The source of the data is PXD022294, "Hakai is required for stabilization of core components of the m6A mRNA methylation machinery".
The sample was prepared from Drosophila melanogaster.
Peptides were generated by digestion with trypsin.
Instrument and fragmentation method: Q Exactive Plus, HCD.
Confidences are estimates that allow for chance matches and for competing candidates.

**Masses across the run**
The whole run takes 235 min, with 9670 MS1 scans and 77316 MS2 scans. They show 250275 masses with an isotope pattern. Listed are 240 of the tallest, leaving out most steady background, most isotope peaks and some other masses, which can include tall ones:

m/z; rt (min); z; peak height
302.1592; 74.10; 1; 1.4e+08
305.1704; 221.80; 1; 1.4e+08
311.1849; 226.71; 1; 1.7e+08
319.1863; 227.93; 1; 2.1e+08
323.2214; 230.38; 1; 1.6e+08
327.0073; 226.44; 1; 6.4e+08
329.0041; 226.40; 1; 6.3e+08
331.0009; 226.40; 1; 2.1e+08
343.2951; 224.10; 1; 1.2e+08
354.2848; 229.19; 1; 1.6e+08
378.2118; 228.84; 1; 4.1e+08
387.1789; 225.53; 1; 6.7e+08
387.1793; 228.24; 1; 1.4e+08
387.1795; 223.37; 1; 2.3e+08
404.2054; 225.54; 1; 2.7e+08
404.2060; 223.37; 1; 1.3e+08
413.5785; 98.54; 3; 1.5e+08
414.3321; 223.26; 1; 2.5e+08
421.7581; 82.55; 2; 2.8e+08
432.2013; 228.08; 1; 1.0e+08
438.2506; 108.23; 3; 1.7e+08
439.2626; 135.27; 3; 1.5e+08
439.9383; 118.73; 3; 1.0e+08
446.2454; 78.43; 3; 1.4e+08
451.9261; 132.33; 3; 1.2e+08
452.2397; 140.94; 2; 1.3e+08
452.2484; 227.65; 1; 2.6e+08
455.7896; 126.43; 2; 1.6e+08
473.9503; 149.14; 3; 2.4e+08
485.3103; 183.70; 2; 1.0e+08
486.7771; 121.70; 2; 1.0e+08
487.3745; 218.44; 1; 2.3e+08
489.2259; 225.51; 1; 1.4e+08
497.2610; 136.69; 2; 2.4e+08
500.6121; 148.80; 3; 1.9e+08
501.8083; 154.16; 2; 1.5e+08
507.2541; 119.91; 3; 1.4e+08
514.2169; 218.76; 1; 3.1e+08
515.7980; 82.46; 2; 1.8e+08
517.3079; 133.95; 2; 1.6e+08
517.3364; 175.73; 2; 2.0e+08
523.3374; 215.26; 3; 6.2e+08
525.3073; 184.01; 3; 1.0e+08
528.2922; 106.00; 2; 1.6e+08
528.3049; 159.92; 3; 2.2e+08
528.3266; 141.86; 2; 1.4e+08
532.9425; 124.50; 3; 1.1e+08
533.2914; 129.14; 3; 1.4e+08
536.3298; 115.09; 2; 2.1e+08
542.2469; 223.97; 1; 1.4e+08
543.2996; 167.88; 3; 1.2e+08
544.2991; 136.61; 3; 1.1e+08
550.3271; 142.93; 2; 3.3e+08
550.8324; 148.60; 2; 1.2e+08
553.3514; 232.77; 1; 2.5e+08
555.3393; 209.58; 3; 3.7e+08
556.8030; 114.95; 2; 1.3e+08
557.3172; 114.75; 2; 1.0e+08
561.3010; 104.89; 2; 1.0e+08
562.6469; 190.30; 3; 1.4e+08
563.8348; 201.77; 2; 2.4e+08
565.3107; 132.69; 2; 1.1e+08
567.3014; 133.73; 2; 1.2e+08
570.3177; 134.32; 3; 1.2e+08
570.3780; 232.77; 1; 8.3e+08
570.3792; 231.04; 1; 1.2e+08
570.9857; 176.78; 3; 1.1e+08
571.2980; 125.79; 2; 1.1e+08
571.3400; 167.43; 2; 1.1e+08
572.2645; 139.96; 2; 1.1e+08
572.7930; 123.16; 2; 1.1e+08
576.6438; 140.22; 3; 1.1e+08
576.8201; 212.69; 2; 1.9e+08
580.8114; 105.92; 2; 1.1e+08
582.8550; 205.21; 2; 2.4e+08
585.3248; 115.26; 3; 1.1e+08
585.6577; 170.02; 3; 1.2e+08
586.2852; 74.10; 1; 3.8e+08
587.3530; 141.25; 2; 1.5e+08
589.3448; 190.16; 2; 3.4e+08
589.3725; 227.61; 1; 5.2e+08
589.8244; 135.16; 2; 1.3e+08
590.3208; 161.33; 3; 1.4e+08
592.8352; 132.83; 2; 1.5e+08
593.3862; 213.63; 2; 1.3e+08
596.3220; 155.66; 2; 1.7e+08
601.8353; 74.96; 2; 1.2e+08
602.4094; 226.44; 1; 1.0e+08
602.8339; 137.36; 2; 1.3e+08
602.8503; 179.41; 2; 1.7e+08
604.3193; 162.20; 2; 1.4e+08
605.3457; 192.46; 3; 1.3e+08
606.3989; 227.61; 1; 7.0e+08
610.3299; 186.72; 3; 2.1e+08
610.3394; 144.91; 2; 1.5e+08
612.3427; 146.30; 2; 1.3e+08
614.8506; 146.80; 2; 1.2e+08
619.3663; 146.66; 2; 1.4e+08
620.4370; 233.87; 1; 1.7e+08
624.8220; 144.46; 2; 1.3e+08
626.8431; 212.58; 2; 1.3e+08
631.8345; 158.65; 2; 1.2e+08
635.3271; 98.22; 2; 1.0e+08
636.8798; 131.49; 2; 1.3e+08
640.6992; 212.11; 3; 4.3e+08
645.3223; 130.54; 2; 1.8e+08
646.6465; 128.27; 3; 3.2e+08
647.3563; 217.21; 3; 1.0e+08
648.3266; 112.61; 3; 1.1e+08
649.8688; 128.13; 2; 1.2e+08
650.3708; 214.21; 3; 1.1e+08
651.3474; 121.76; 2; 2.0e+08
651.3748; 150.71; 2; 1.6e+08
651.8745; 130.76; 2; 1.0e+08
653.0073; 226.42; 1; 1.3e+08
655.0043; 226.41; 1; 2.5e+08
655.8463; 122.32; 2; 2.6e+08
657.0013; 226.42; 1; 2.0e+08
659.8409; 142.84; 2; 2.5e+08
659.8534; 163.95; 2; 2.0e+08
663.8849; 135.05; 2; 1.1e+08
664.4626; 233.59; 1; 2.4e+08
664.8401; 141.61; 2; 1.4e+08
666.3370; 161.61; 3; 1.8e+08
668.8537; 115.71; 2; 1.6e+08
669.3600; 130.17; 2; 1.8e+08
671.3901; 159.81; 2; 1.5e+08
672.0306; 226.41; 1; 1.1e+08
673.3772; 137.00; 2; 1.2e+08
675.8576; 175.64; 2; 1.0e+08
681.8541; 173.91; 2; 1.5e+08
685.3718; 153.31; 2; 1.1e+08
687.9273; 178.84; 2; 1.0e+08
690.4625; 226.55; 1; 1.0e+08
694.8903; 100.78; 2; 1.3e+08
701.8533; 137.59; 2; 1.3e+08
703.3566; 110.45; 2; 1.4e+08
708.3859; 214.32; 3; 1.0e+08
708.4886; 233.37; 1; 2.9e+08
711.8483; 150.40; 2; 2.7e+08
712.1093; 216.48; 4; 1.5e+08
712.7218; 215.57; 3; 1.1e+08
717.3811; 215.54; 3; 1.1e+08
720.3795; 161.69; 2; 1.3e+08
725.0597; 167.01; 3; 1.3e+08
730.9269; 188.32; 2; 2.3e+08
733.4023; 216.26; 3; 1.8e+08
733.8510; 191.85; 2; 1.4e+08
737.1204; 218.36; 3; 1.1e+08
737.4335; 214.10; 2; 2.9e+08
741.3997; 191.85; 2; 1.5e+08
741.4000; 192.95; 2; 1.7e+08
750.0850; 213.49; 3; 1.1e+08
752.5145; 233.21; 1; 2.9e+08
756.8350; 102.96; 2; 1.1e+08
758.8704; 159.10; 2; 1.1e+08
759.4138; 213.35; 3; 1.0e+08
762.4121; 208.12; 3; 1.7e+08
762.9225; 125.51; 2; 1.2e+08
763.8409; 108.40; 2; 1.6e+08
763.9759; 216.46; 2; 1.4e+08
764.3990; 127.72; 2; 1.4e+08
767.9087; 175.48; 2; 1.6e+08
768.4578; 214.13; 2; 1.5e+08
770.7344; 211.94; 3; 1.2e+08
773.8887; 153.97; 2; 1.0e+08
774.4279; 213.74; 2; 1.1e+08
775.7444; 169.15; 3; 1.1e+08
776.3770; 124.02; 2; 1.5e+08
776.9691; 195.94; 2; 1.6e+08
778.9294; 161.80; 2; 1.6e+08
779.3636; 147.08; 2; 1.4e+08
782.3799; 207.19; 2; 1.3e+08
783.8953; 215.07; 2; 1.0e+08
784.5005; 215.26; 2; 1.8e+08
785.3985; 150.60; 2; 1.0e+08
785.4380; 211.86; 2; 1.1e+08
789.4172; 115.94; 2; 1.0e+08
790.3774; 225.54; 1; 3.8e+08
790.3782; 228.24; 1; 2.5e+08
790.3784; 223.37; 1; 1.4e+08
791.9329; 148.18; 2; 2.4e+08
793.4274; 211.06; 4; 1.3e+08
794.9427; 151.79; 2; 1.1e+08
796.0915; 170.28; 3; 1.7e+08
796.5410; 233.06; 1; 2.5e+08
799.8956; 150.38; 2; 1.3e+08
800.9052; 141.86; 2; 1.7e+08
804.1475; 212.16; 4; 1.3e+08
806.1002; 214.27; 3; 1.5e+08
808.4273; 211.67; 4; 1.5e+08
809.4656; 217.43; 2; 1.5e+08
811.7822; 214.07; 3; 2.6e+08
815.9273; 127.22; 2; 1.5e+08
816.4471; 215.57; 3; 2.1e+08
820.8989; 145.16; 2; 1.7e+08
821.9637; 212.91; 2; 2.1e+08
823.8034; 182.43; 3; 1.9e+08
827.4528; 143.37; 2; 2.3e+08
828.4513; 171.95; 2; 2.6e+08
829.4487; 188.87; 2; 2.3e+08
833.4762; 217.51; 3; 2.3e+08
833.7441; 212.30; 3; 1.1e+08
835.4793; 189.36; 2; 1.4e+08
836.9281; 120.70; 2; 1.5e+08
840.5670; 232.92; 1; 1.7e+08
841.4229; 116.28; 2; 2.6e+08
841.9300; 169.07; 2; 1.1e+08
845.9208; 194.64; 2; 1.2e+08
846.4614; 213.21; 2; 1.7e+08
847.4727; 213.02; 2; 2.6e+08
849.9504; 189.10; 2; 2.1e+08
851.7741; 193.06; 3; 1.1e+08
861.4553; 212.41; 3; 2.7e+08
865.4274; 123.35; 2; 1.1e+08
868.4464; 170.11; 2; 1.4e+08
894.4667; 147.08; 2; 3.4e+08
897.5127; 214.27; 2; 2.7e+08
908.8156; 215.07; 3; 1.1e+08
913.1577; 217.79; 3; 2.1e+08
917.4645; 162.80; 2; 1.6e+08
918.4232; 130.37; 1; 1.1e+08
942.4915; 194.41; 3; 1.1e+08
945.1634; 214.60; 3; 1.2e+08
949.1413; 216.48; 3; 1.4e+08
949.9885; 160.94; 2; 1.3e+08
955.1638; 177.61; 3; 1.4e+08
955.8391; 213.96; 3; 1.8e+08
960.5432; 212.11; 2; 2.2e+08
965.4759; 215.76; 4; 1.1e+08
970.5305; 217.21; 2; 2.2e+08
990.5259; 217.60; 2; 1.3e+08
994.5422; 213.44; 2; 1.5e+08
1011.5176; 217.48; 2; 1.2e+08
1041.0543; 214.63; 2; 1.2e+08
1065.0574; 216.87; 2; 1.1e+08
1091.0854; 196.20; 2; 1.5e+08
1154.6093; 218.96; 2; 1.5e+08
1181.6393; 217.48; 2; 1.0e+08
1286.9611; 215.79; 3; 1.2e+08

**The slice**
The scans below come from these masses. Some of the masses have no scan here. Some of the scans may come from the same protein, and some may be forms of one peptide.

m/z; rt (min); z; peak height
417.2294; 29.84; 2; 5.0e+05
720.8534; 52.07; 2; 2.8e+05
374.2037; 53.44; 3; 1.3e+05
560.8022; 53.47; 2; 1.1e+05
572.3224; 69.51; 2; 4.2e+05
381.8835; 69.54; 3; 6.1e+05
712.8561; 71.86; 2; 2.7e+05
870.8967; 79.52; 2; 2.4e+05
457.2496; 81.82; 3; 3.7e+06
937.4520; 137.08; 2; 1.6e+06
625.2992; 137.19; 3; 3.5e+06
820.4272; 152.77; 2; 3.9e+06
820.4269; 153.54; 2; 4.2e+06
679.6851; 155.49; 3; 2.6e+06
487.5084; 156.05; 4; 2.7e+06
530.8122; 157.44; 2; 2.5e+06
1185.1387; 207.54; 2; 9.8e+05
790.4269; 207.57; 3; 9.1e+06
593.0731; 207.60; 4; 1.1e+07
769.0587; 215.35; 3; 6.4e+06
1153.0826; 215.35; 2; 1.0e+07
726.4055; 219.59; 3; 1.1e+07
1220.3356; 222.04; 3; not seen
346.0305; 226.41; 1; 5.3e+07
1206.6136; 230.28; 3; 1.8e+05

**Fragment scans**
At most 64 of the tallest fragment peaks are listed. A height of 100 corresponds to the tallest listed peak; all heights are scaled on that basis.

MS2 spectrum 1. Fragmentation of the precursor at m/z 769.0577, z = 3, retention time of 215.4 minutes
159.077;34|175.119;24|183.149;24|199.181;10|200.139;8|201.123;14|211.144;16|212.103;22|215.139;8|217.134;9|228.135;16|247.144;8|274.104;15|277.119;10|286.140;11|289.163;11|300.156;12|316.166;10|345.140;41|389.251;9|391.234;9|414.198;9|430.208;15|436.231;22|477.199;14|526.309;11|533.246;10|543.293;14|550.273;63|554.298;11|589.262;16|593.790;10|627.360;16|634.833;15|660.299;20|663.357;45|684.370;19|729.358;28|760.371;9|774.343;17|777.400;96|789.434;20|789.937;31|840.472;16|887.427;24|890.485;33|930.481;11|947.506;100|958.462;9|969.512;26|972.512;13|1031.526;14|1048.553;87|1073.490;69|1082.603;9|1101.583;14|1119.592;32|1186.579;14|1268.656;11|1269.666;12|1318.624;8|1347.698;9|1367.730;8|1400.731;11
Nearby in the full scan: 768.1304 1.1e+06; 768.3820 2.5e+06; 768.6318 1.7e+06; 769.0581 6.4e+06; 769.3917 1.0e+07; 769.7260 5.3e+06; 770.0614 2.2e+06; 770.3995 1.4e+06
Annotation: b2 159.077; y1 175.119; NI-CO internal 200.139; b3-H2O 212.103; NI internal 228.135; SAD internal 274.104; y2 289.163; IAD internal 300.156; PFA internal 316.166; b4 345.140; NIAD internal 414.198; PFAN internal 430.208; y3 436.231; y4-NH3 533.246; PFANI internal 543.293; y4 550.273; b6 589.262; b7 660.299; y5 663.357; y6-NH3 760.371; b8 774.343; y6 777.400; b9 887.427; y7 890.485; y8-NH3 930.481; y8 947.506; b10 958.462; y9-NH3 1031.526; y9 1048.553; b11 1073.490; y10-H2O 1101.583; y10 1119.592; b12 1186.579; y12 1347.698; y13-H2O 1400.731
Proposed sequence: ASADPFANIADLATGLNLNFNR
Assignment confidence: 99%

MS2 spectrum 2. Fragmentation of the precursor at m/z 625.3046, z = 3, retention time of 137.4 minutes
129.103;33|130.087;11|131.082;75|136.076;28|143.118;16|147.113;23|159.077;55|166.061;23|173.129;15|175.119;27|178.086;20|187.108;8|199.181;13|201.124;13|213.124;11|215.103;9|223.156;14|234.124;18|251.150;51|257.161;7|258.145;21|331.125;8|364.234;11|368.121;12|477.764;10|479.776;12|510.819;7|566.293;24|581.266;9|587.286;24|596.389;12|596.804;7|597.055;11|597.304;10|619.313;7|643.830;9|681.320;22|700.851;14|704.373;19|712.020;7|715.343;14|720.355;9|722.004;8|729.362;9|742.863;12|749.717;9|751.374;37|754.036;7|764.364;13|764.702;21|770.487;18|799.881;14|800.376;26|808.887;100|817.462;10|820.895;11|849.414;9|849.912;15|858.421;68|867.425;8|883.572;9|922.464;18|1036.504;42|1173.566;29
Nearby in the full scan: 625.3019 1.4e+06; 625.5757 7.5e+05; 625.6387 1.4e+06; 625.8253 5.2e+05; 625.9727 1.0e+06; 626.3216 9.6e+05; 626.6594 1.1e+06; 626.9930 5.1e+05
Annotation: a2 131.082; immonium Y 136.076; b2 159.077; y1 175.119; VD-CO internal 187.108; VD internal 215.103; LH-CO internal 223.156; LH internal 251.150; b3 258.145; DTN internal 331.125; y4 566.293; y9++ 587.286; b11++ 597.304; y10++ 643.830; y5 681.320; y11++ 700.851; y12-NH3++ 742.863; y12++ 751.374; y13-H2O++ 799.881; y13-NH3++ 800.376; y13++ 808.887; y14-H2O++ 849.414; y14-NH3++ 849.912; y14++ 858.421; y7 922.464; y8 1036.504; y9 1173.566
Proposed sequence: SAVDTNLHNLQDYVER
Assignment confidence: 99%

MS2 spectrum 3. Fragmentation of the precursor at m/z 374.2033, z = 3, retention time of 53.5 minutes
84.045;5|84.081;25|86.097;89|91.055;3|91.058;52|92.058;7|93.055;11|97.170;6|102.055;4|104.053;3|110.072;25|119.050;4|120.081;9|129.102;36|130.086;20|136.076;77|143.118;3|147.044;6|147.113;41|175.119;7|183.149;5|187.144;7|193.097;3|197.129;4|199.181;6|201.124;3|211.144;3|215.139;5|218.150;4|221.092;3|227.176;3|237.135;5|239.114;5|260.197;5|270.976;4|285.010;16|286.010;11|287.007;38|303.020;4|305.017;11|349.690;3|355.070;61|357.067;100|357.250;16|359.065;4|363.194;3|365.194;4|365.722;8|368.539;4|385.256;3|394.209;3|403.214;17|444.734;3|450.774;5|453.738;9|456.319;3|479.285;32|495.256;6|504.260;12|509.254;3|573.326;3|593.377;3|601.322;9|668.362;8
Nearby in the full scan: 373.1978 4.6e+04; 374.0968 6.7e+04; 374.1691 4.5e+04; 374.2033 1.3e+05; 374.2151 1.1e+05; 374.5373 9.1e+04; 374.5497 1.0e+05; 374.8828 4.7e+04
Annotation: immonium K-NH3 84.081; immonium L/I 86.097; immonium H 110.072; y1-H2O 129.102; y1-NH3 130.086; immonium Y 136.076; y1 147.113; a2 187.144; b2-H2O 197.129; y2-NH3 201.124; b2 215.139; y2 218.150; y7-H2O++ 394.209; y7++ 403.214; y8-H2O++ 444.734; y8++ 453.738; y9-H2O++ 495.256; y9++ 504.260; y6 668.362
Proposed sequence: LTTHSLSYAK
Assignment confidence: 99%

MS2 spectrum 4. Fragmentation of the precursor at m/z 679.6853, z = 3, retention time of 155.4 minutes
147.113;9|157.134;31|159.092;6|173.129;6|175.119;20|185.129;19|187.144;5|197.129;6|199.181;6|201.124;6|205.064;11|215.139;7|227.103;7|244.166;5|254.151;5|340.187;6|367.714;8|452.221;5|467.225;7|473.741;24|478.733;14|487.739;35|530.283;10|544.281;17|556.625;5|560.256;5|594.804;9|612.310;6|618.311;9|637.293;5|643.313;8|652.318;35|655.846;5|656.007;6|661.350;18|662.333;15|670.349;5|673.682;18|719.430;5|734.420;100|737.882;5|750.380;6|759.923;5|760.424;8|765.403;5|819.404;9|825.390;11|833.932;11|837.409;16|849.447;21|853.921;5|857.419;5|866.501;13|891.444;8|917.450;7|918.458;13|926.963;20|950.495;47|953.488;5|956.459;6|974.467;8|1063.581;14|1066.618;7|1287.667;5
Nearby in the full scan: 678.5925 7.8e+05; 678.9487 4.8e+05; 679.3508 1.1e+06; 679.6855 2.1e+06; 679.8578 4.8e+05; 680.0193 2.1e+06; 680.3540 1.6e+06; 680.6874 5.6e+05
Annotation: a2 157.134; IS-CO internal 173.129; y1 175.119; b2 185.129; LT-CO internal 187.144; LT-H2O internal 197.129; IS internal 201.124; LT internal 215.139; y6++ 367.714; HEIS internal 467.225; b9-H2O++ 478.733; b9++ 487.739; b10++ 544.281; b11++ 594.804; y16+++ 618.311; b6 637.293; b12-H2O++ 643.313; b12++ 652.318; y17+++ 656.007; parent-H2O+++ 673.682; y6 734.420; b7 750.380; y13++ 765.403; b8-H2O 819.404; y14++ 833.932; b8 837.409; y7 849.447; y15++ 891.444; y16-NH3++ 918.458; y16++ 926.963; y8 950.495; b9-H2O 956.459; b9 974.467; y9 1063.581; y11 1287.667
Proposed sequence: ALADHEISHLTDPTTIFR
Assignment confidence: 99%

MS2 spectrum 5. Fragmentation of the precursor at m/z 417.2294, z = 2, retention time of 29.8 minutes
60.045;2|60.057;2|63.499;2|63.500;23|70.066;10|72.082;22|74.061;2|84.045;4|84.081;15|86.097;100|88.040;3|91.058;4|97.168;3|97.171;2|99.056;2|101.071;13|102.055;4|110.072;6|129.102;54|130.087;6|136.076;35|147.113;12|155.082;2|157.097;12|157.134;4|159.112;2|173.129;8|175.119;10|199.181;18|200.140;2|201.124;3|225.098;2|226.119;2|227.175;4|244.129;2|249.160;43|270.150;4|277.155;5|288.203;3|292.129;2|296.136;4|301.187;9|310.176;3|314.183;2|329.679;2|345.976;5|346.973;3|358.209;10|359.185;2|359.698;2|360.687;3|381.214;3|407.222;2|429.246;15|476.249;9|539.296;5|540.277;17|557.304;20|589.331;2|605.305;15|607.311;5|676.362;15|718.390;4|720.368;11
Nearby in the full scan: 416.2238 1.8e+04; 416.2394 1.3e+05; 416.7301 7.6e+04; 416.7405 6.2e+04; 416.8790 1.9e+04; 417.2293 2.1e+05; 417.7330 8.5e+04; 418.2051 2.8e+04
Annotation: immonium P 70.066; immonium Q-NH3 84.045; immonium K-NH3 84.081; immonium L/I 86.097; immonium Q 101.071; y1-H2O 129.102; y1-NH3 130.087; immonium Y 136.076; y1 147.113; GP internal 155.082; AGP internal 226.119; a2 249.160; b2 277.155; YQ internal 292.129; y3 301.187; y4 358.209; y7++ 360.687; y5 429.246; b4 476.249; y6-NH3 540.277; y6 557.304; y7 720.368
Proposed sequence: LYQAGPGK
Assignment confidence: 99%

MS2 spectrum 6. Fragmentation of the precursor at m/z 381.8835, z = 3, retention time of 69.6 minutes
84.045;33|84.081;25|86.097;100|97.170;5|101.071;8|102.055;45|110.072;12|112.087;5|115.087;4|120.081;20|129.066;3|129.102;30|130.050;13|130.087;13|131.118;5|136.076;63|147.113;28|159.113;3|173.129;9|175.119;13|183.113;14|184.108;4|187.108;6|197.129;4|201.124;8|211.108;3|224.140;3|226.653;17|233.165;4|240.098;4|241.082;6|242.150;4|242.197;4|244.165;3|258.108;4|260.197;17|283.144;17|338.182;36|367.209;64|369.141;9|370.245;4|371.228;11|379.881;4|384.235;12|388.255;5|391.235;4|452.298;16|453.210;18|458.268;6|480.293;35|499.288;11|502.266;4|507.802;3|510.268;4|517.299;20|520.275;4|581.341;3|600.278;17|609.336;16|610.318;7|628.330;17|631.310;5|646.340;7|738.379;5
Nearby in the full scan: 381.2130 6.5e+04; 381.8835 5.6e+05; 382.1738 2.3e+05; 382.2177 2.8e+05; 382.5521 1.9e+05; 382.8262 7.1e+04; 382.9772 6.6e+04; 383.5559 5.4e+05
Annotation: immonium E-H2O 84.045; immonium K-NH3 84.081; immonium L/I 86.097; immonium Q 101.071; a1 102.055; immonium R-NH3 112.087; y1-H2O 129.102; y1-NH3 130.087; y1 147.113; b3-H2O++ 184.108; a2 201.124; b2-H2O 211.108; EQ-H2O internal 240.098; QL internal 242.150; EQ internal 258.108; y2 260.197; b3-H2O 367.209; y3-H2O 370.245; y3-NH3 371.228; y3 388.255; y7++ 458.268; b4-H2O 480.293; y4-H2O 499.288; y8++ 507.802; y4 517.299; b5-H2O 609.336; b5-NH3 610.318; y5-H2O 628.330; y5 646.340; b6-H2O 738.379
Proposed sequence: EVRIEEQLK
Assignment confidence: 99%

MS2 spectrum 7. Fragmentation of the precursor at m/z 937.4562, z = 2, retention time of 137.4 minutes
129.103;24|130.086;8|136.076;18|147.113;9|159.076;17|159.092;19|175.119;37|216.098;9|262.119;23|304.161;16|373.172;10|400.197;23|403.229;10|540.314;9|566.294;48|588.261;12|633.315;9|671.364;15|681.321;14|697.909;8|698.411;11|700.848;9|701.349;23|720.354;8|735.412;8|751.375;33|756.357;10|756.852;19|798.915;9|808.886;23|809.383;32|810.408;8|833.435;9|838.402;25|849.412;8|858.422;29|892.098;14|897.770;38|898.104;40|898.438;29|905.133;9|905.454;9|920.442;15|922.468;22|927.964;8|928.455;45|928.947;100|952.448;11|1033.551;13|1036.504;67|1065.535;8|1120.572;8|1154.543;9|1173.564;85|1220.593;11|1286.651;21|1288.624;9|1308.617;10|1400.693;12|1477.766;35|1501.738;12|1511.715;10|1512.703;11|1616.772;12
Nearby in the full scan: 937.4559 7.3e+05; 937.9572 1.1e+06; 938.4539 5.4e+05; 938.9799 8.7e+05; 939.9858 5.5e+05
The same neutral mass as scan 2, in a different charge state and at about the same time. Shared peaks include scan 2's y5, y7, y8, y9, y11++, y12++, y13++ and y14++.
Annotation: immonium Y 136.076; b2 159.076; y1 175.119; TN internal 216.098; y2 304.161; b4 373.172; y3 403.229; y4 566.294; b6 588.261; y5 681.321; y11++ 700.848; b7 701.349; y12++ 751.375; y13++ 808.886; y6 809.383; a8 810.408; b8 838.402; y14-H2O++ 849.412; y14++ 858.422; y7 922.468; parent-H2O++ 928.455; parent-NH3++ 928.947; b9 952.448; y8 1036.504; b10 1065.535; y9 1173.564; y10 1286.651; b12 1308.617; y11 1400.693; y12 1501.738; y13 1616.772
Proposed sequence: SAVDTNLHNLQDYVER
Assignment confidence: 99%

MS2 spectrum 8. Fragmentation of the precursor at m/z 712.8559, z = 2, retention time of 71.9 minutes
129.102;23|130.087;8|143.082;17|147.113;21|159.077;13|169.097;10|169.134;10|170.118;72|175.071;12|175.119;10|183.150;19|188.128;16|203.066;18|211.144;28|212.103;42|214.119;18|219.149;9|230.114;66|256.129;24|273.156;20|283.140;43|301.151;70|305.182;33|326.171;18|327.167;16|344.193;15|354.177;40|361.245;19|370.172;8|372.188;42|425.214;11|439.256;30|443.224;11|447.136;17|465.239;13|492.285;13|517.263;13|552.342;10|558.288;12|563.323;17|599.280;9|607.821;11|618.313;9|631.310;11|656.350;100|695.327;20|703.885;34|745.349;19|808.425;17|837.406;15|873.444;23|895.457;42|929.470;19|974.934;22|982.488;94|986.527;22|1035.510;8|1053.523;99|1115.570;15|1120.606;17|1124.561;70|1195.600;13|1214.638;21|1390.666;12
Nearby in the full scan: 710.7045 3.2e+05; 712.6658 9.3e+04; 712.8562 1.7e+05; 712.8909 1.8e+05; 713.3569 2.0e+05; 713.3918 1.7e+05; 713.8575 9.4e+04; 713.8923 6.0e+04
Annotation: y1-H2O 129.102; y1-NH3 130.087; AA internal 143.082; y1 147.113; b2 159.077; SS internal 175.071; b3-H2O 212.103; AAA internal 214.119; b3 230.114; a4 273.156; b4-H2O 283.140; b4 301.151; a5 344.193; b5-H2O 354.177; y3 361.245; b5 372.188; b6-H2O 425.214; b6 443.224; y4 492.285; y5 563.323; b8-H2O 599.280; y8 808.425; y9 895.457; y10 982.488; y11-H2O 1035.510; y11 1053.523; y12 1124.561; y13 1195.600
Proposed sequence: ASAAAASSSSAAMTLK
Assignment confidence: 99%
Probable co-eluting peptide: LPVELKNNPDGTK (2+, m/z 712.89): b2 211.144; y3 305.182; b4 439.256; y5 517.263; b5 552.342; y6 631.310; y7 745.349; y8 873.444; y9 986.527; y10 1115.570; b10 1120.606; y11 1214.638

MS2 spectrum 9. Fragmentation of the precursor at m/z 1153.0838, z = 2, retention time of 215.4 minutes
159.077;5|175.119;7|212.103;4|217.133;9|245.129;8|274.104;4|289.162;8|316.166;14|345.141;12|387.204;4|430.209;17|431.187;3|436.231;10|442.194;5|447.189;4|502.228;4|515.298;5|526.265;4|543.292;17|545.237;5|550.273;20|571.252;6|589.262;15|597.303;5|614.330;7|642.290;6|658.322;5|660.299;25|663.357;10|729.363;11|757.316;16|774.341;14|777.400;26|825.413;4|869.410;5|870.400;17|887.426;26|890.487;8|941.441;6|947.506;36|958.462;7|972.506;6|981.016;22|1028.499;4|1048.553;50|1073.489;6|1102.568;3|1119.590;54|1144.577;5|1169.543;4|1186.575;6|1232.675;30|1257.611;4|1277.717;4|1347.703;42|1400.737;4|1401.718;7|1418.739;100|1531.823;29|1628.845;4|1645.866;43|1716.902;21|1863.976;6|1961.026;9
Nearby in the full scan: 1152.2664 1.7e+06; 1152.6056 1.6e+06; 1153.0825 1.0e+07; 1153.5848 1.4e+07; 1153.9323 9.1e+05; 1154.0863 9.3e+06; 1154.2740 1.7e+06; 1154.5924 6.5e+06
Same neutral mass as scan 1, in a different charge state and at about the same time. Shared peaks include that scan's y4, y5, y6, y7, y8, y9, y10 and y12.
Annotation: b2 159.077; y1 175.119; b3-H2O 212.103; PF-CO internal 217.133; PF internal 245.129; SAD internal 274.104; y2 289.162; PFA internal 316.166; b4 345.141; PFAN internal 430.209; y3 436.231; b5 442.194; PFANI internal 543.292; y4 550.273; b6-H2O 571.252; b6 589.262; PFANIA internal 614.330; b7-H2O 642.290; b7 660.299; y5 663.357; b8-NH3 757.316; b8 774.341; y6 777.400; b9-H2O 869.410; b9-NH3 870.400; b9 887.426; y7 890.487; b10-NH3 941.441; y8 947.506; b10 958.462; y18-NH3++ 972.506; y18++ 981.016; y9 1048.553; b11 1073.489; y10-NH3 1102.568; y10 1119.590; parent-NH3++ 1144.577; b12-NH3 1169.543; b12 1186.575; y11 1232.675; b13 1257.611; y12 1347.703; y13-H2O 1400.737; y13-NH3 1401.718; y13 1418.739; y14 1531.823; y15-NH3 1628.845; y15 1645.866; y16 1716.902; y17 1863.976; y18 1961.026
Proposed sequence: ASADPFANIADLATGLNLNFNR
Assignment confidence: 99%

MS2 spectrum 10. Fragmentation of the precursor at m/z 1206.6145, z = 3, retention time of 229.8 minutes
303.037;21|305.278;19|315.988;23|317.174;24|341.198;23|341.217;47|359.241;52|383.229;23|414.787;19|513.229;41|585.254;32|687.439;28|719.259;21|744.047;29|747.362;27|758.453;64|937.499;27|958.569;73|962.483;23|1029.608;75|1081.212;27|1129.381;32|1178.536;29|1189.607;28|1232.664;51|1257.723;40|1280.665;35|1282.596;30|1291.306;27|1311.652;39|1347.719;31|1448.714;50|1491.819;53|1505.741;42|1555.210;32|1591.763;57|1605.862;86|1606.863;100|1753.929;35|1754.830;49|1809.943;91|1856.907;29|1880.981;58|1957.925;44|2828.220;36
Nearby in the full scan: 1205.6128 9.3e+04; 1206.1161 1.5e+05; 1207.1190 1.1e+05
Annotation: -
Proposed sequence: none found

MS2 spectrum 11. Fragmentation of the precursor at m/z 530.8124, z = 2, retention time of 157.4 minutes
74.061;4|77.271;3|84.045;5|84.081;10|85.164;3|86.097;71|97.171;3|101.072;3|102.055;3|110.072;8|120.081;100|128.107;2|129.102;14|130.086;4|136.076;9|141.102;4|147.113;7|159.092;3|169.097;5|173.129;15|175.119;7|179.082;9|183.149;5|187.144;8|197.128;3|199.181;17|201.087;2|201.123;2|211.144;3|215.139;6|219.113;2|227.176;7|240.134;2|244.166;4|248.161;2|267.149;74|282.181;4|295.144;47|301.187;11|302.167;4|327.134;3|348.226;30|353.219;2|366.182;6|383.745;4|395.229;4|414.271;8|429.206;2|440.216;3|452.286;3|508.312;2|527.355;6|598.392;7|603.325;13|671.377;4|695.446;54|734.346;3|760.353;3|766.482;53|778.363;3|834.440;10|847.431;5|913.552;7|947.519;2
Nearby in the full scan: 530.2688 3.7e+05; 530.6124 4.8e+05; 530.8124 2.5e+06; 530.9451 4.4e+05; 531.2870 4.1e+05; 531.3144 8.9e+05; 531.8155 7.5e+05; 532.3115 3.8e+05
Annotation: immonium K-NH3 84.081; immonium L/I 86.097; immonium F 120.081; y1-H2O 129.102; y1-NH3 130.086; AP-CO internal 141.102; y1 147.113; AP internal 169.097; IL-CO internal 199.181; FA internal 219.113; IL internal 227.176; APA internal 240.134; y2 244.166; a2 267.149; PAI internal 282.181; b2 295.144; y3 301.187; y7++ 348.226; APAI internal 353.219; b3 366.182; y8++ 383.745; y4 414.271; PAILG internal 452.286; y5 527.355; y6 598.392; y7 695.446; y8 766.482; y9 913.552
Proposed sequence: FFAPAILGPK
Assignment confidence: 99%

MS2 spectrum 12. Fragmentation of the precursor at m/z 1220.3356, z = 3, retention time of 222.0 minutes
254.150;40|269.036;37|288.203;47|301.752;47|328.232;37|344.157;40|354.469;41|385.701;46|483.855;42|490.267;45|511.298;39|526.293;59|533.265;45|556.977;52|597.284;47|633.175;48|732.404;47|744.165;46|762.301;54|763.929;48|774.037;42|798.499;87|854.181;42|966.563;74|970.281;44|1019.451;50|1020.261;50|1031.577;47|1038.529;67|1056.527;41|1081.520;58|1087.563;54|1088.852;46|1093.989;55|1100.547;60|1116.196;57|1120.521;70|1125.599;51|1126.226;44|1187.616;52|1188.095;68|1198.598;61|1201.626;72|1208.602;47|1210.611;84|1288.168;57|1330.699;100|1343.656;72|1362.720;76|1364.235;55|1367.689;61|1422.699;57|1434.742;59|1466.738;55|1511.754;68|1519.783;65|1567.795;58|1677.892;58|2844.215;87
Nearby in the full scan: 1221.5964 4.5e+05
Annotation: -
Proposed sequence: none found

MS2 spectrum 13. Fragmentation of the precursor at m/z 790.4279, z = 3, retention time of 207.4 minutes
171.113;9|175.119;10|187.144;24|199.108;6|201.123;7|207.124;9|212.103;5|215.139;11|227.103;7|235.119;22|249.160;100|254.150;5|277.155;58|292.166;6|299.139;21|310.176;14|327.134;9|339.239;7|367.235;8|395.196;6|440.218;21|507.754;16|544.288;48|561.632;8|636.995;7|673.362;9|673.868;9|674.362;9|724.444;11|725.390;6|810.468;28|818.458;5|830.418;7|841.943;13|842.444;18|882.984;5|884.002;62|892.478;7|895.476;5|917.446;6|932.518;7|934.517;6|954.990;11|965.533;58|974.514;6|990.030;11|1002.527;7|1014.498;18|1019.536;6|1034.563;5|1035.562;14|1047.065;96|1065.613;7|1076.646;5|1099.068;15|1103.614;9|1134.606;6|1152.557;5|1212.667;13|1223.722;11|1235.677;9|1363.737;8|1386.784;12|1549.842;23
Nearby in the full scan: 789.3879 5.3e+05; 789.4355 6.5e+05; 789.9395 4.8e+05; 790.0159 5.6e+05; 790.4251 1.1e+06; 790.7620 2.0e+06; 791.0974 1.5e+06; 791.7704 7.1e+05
Annotation: PT-CO internal 171.113; PT internal 199.108; PH-CO internal 207.124; PH internal 235.119; a2 249.160; b2 277.155; y2-H2O 292.166; YY-CO internal 299.139; y2 310.176; YY internal 327.134; b3 440.218; y4 544.288; y12++ 724.444; y14++ 810.468; y15++ 884.002; y16++ 965.533; y17++ 1047.065; y9 1065.613; y18++ 1103.614
Proposed sequence: YLYYFGDILRPTPLLPHYK
Assignment confidence: 99%

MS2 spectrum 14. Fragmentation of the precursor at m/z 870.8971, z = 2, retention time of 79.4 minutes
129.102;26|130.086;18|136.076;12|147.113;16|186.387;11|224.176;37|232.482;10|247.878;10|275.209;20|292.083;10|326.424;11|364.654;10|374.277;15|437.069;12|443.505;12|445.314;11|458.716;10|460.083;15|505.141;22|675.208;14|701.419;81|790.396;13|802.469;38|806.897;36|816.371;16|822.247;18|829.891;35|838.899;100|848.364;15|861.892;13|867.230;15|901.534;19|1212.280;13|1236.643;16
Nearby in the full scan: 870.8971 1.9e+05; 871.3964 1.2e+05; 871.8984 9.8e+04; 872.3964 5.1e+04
Annotation: y1-H2O 129.102; y1-NH3 130.086; y1 147.113; y2 275.209; y3 374.277; b3 505.141; b5-H2O 675.208; y6 701.419; y7 802.469; b6-H2O 822.247; parent-CH4SO++ 838.899; parent-H2O++ 861.892; y8 901.534; y11 1236.643
Proposed sequence: C[Nethylmaleimide]EM[Oxidation]STM[Oxidation]VTPTEVKK
Assignment confidence: 99%

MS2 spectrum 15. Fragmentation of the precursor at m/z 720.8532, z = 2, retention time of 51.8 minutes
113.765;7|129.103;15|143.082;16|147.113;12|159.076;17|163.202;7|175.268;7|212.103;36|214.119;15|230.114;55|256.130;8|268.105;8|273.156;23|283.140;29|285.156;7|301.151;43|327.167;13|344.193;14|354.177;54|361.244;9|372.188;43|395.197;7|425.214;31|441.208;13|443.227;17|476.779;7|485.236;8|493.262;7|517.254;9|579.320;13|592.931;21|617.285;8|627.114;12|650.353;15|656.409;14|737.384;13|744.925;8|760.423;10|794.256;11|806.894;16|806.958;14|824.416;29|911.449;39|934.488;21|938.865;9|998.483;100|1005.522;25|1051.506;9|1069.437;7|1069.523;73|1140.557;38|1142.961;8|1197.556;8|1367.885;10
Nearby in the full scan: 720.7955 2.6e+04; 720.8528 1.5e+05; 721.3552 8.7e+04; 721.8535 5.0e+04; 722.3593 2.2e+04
Against scan 8, the neutral mass is about 15.99 Da heavier. Recurring here: scan 8's b2, b3, b4, b5, b6, y1 and y3. Shifted by that mass: scan 8's y5 to 579.320, y8 to 824.416, y9 to 911.449, y10 to 998.483, y11 to 1069.523.
Annotation: y1-H2O 129.103; AA internal 143.082; y1 147.113; b2 159.076; b3-H2O 212.103; AAA internal 214.119; b3 230.114; a4 273.156; b4-H2O 283.140; AAAA internal 285.156; b4 301.151; a5 344.193; b5-H2O 354.177; y3 361.244; b5 372.188; b6-H2O 425.214; b6 443.227; y5 579.320; b8 617.285; y6 650.353; y7 737.384; y8-CH4SO 760.423; y8 824.416; y9 911.449; y10-CH4SO 934.488; y10 998.483; y11-CH4SO 1005.522; y11-H2O 1051.506; y11 1069.523; y12 1140.557
Proposed sequence: ASAAAASSSSAAM[Oxidation]TLK
Assignment confidence: 99%

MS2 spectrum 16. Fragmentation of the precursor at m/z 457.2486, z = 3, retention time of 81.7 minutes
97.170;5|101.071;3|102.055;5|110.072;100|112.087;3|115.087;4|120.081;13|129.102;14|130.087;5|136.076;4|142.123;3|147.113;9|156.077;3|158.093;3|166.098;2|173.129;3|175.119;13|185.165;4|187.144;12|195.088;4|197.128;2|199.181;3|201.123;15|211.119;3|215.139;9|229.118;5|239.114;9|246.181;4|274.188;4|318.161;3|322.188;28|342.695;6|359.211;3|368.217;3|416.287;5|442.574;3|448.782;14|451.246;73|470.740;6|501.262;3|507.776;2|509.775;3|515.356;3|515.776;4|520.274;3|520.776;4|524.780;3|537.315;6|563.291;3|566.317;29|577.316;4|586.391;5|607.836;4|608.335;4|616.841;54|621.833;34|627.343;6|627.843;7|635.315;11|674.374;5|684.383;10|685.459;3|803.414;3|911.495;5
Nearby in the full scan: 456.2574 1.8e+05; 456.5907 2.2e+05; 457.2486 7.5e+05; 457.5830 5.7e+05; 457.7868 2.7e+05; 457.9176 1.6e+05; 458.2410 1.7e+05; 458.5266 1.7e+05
Annotation: immonium E 102.055; immonium H 110.072; immonium R-NH3 112.087; immonium F 120.081; y1-NH3 158.093; y1 175.119; TI-CO internal 187.144; TI-H2O internal 197.128; a2 211.119; TI internal 215.139; b2 239.114; y5++ 318.161; y2 322.188; b6-H2O++ 359.211; b6++ 368.217; parent-H2O+++ 451.246; y8-NH3++ 501.262; y8++ 509.775; b9-H2O++ 515.776; b9++ 524.780; y9++ 566.317; y10-H2O++ 607.836; y10-H2O++ 13C 608.335; y10++ 616.841; y5 635.315
Proposed sequence: HTINLRPSEFR
Assignment confidence: 99%

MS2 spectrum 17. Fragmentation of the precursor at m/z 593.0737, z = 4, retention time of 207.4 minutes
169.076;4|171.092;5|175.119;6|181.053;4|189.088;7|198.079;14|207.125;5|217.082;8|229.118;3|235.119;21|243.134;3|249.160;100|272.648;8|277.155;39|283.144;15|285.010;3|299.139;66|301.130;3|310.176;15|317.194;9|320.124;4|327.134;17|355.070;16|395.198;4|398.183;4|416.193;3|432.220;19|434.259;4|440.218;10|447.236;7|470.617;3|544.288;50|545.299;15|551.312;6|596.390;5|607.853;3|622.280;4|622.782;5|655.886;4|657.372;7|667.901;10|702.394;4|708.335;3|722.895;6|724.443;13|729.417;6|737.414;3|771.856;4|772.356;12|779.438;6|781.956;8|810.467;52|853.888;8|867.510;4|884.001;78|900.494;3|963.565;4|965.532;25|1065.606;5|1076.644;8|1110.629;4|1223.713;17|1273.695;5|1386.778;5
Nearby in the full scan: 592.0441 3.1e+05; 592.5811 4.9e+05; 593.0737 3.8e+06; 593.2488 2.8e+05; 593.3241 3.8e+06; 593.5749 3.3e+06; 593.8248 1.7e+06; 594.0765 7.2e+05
Same neutral mass as scan 13, at another charge and at about the same time. The peaks in common include that scan's b3, y2, y4, y9, y12++, y14++, y15++ and y16++.
Annotation: PH-CO internal 207.125; DI internal 229.118; PH internal 235.119; a2 249.160; y4++ 272.648; b2 277.155; YY-CO internal 299.139; HY internal 301.130; y2 310.176; FGD internal 320.124; YY internal 327.134; PHY internal 398.183; y7++ 434.259; b3 440.218; y3 447.236; y4 544.288; y5 657.372; y11++ 667.901; y12++ 724.443; y13++ 781.956; y14++ 810.467; y7 867.510; y15++ 884.001; y16++ 965.532; y9 1065.606
Proposed sequence: YLYYFGDILRPTPLLPHYK
Assignment confidence: 99%

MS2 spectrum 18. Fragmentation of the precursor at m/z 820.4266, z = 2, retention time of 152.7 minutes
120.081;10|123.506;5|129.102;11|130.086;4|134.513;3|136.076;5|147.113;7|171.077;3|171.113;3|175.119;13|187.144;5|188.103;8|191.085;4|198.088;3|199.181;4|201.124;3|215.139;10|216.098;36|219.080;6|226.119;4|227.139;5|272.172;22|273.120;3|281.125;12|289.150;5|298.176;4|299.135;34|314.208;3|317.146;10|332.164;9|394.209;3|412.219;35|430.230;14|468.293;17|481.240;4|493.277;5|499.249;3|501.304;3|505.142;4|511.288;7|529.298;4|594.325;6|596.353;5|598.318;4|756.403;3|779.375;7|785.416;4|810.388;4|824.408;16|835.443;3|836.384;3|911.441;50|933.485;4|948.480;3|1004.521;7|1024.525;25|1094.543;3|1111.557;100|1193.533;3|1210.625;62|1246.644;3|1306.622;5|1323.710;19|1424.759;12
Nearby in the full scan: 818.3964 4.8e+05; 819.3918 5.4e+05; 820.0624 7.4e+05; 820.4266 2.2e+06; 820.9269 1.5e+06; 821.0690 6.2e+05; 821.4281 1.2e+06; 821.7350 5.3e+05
Annotation: y1 175.119; TL-CO internal 187.144; a2 188.103; b2-H2O 198.088; SL internal 201.124; TL internal 215.139; b2 216.098; QP internal 226.119; y2 272.172; a3 289.150; b3-H2O 299.135; TLV internal 314.208; b3 317.146; b4-H2O 412.219; b4 430.230; y4 468.293; a5 501.304; b5-H2O 511.288; b5 529.298; y5 596.353; b6-H2O 598.318; y6 824.408; y7 911.441; y8 1024.525; y9 1111.557; y10 1210.625; y11 1323.710; y12 1424.759
Proposed sequence: NTTLVSLSC[Nethylmaleimide]QPVPR
Assignment confidence: 99%

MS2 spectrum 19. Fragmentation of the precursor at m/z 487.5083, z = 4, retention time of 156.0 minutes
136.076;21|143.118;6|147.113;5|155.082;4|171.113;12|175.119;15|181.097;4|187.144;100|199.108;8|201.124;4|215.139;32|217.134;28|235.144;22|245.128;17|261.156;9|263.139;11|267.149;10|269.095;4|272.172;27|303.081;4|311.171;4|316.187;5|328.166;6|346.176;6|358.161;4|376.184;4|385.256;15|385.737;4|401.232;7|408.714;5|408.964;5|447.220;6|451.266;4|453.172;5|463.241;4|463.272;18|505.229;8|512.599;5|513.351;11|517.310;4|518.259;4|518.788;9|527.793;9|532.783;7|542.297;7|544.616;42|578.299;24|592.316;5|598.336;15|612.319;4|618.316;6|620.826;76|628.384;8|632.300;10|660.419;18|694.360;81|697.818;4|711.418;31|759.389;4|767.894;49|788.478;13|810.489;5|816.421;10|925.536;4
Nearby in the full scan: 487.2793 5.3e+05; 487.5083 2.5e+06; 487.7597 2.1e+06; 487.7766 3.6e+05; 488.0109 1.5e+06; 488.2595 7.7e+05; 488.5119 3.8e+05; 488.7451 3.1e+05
Annotation: TP-CO internal 171.113; y1 175.119; TP-H2O internal 181.097; a2 187.144; TP internal 199.108; b2 215.139; PF-CO internal 217.134; PF internal 245.128; y2 272.172; b3 316.187; TPF-H2O internal 328.166; TPF internal 346.176; y3 385.256; y13++++ 408.714; y13++++ 13C 408.964; GEEH internal 453.172; y11+++ 463.241; y7++ 463.272; y4 513.351; QFKI internal 517.310; y8-H2O++ 518.788; y8++ 527.793; b5-H2O 542.297; y13+++ 544.616; y14+++ 578.299; y9++ 592.316; y10++ 620.826; y5 660.419; y11++ 694.360; y12++ 767.894; y6 788.478; y13++ 816.421; y7 925.536
Proposed sequence: TLTPFFGEEHQFKIPR
Assignment confidence: 99%

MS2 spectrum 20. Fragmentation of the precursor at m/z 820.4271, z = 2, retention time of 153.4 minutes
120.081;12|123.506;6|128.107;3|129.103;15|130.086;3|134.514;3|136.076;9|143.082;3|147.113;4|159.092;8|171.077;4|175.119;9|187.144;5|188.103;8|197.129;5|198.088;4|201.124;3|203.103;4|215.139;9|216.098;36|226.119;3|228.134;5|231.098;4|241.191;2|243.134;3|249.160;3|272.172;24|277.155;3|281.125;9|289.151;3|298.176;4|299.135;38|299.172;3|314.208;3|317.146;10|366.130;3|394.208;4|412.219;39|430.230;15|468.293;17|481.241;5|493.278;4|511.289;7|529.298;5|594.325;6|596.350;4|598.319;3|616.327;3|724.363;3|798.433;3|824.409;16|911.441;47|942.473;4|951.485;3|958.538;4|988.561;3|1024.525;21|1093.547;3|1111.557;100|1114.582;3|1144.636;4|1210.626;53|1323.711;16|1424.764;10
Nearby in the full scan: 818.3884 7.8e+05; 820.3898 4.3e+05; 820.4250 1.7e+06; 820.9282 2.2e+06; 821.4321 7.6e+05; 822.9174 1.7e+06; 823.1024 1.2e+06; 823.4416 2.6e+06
Same precursor as scan 18. The peaks in common include that scan's y5, y6, y7, y8, y9, y10, y11 and y12.
Annotation: y1 175.119; TL-CO internal 187.144; a2 188.103; PV internal 197.129; b2-H2O 198.088; SL internal 201.124; TT internal 203.103; TL internal 215.139; b2 216.098; QP internal 226.119; y2 272.172; a3 289.151; b3-H2O 299.135; TLV internal 314.208; b3 317.146; b4-H2O 412.219; b4 430.230; y4 468.293; b5-H2O 511.289; b5 529.298; y5 596.350; b6-H2O 598.319; b6 616.327; b8-H2O 798.433; y6 824.409; y7 911.441; y8 1024.525; y9-H2O 1093.547; y9 1111.557; y10 1210.626; y11 1323.711; y12 1424.764
Proposed sequence: NTTLVSLSC[Nethylmaleimide]QPVPR
Assignment confidence: 99%

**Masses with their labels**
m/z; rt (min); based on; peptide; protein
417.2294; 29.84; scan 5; LYQAGPGK; aux
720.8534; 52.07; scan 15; ASAAAASSSSAAM[Oxidation]TLK; RasGAP1
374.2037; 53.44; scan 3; LTTHSLSYAK; RasGAP1
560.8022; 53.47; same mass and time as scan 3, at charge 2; LTTHSLSYAK; RasGAP1
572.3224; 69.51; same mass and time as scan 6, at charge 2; EVRIEEQLK; RasGAP1
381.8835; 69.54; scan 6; EVRIEEQLK; RasGAP1
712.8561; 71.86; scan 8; ASAAAASSSSAAMTLK; RasGAP1
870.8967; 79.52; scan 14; C[Nethylmaleimide]EM[Oxidation]STM[Oxidation]VTPTEVKK; aux
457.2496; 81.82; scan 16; HTINLRPSEFR; aux
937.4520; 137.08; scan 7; SAVDTNLHNLQDYVER; RasGAP1
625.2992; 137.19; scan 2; SAVDTNLHNLQDYVER; RasGAP1
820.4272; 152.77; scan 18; NTTLVSLSC[Nethylmaleimide]QPVPR; aux
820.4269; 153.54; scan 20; NTTLVSLSC[Nethylmaleimide]QPVPR; aux
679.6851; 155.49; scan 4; ALADHEISHLTDPTTIFR; RasGAP1
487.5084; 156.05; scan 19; TLTPFFGEEHQFKIPR; RasGAP1
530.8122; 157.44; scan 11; FFAPAILGPK; RasGAP1
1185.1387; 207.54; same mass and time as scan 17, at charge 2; YLYYFGDILRPTPLLPHYK; aux
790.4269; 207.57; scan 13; YLYYFGDILRPTPLLPHYK; aux
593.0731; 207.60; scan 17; YLYYFGDILRPTPLLPHYK; aux
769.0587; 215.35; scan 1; ASADPFANIADLATGLNLNFNR; aux
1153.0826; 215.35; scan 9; ASADPFANIADLATGLNLNFNR; aux
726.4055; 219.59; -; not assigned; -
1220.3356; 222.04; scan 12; not assigned; -
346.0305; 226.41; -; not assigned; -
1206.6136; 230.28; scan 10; not assigned; -

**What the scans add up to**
- Scans 1, 5, 9, 13, 14, 16, 17, 18 and 20: 6 peptides of Cyclin-G-associated kinase (aux, Q9VMY8). These scans cover residues 555-598, 631-638, 917-938 and 1103-1116 of its 1165 residues.
- Scans 2, 3, 4, 6, 7, 8, 11, 15 and 19: 7 peptides of GTPase-activating protein (RasGAP1, P48423). These scans cover residues 38-46, 93-108, 221-236, 528-545, 595-610, 660-669 and 788-797 of its 1163 residues.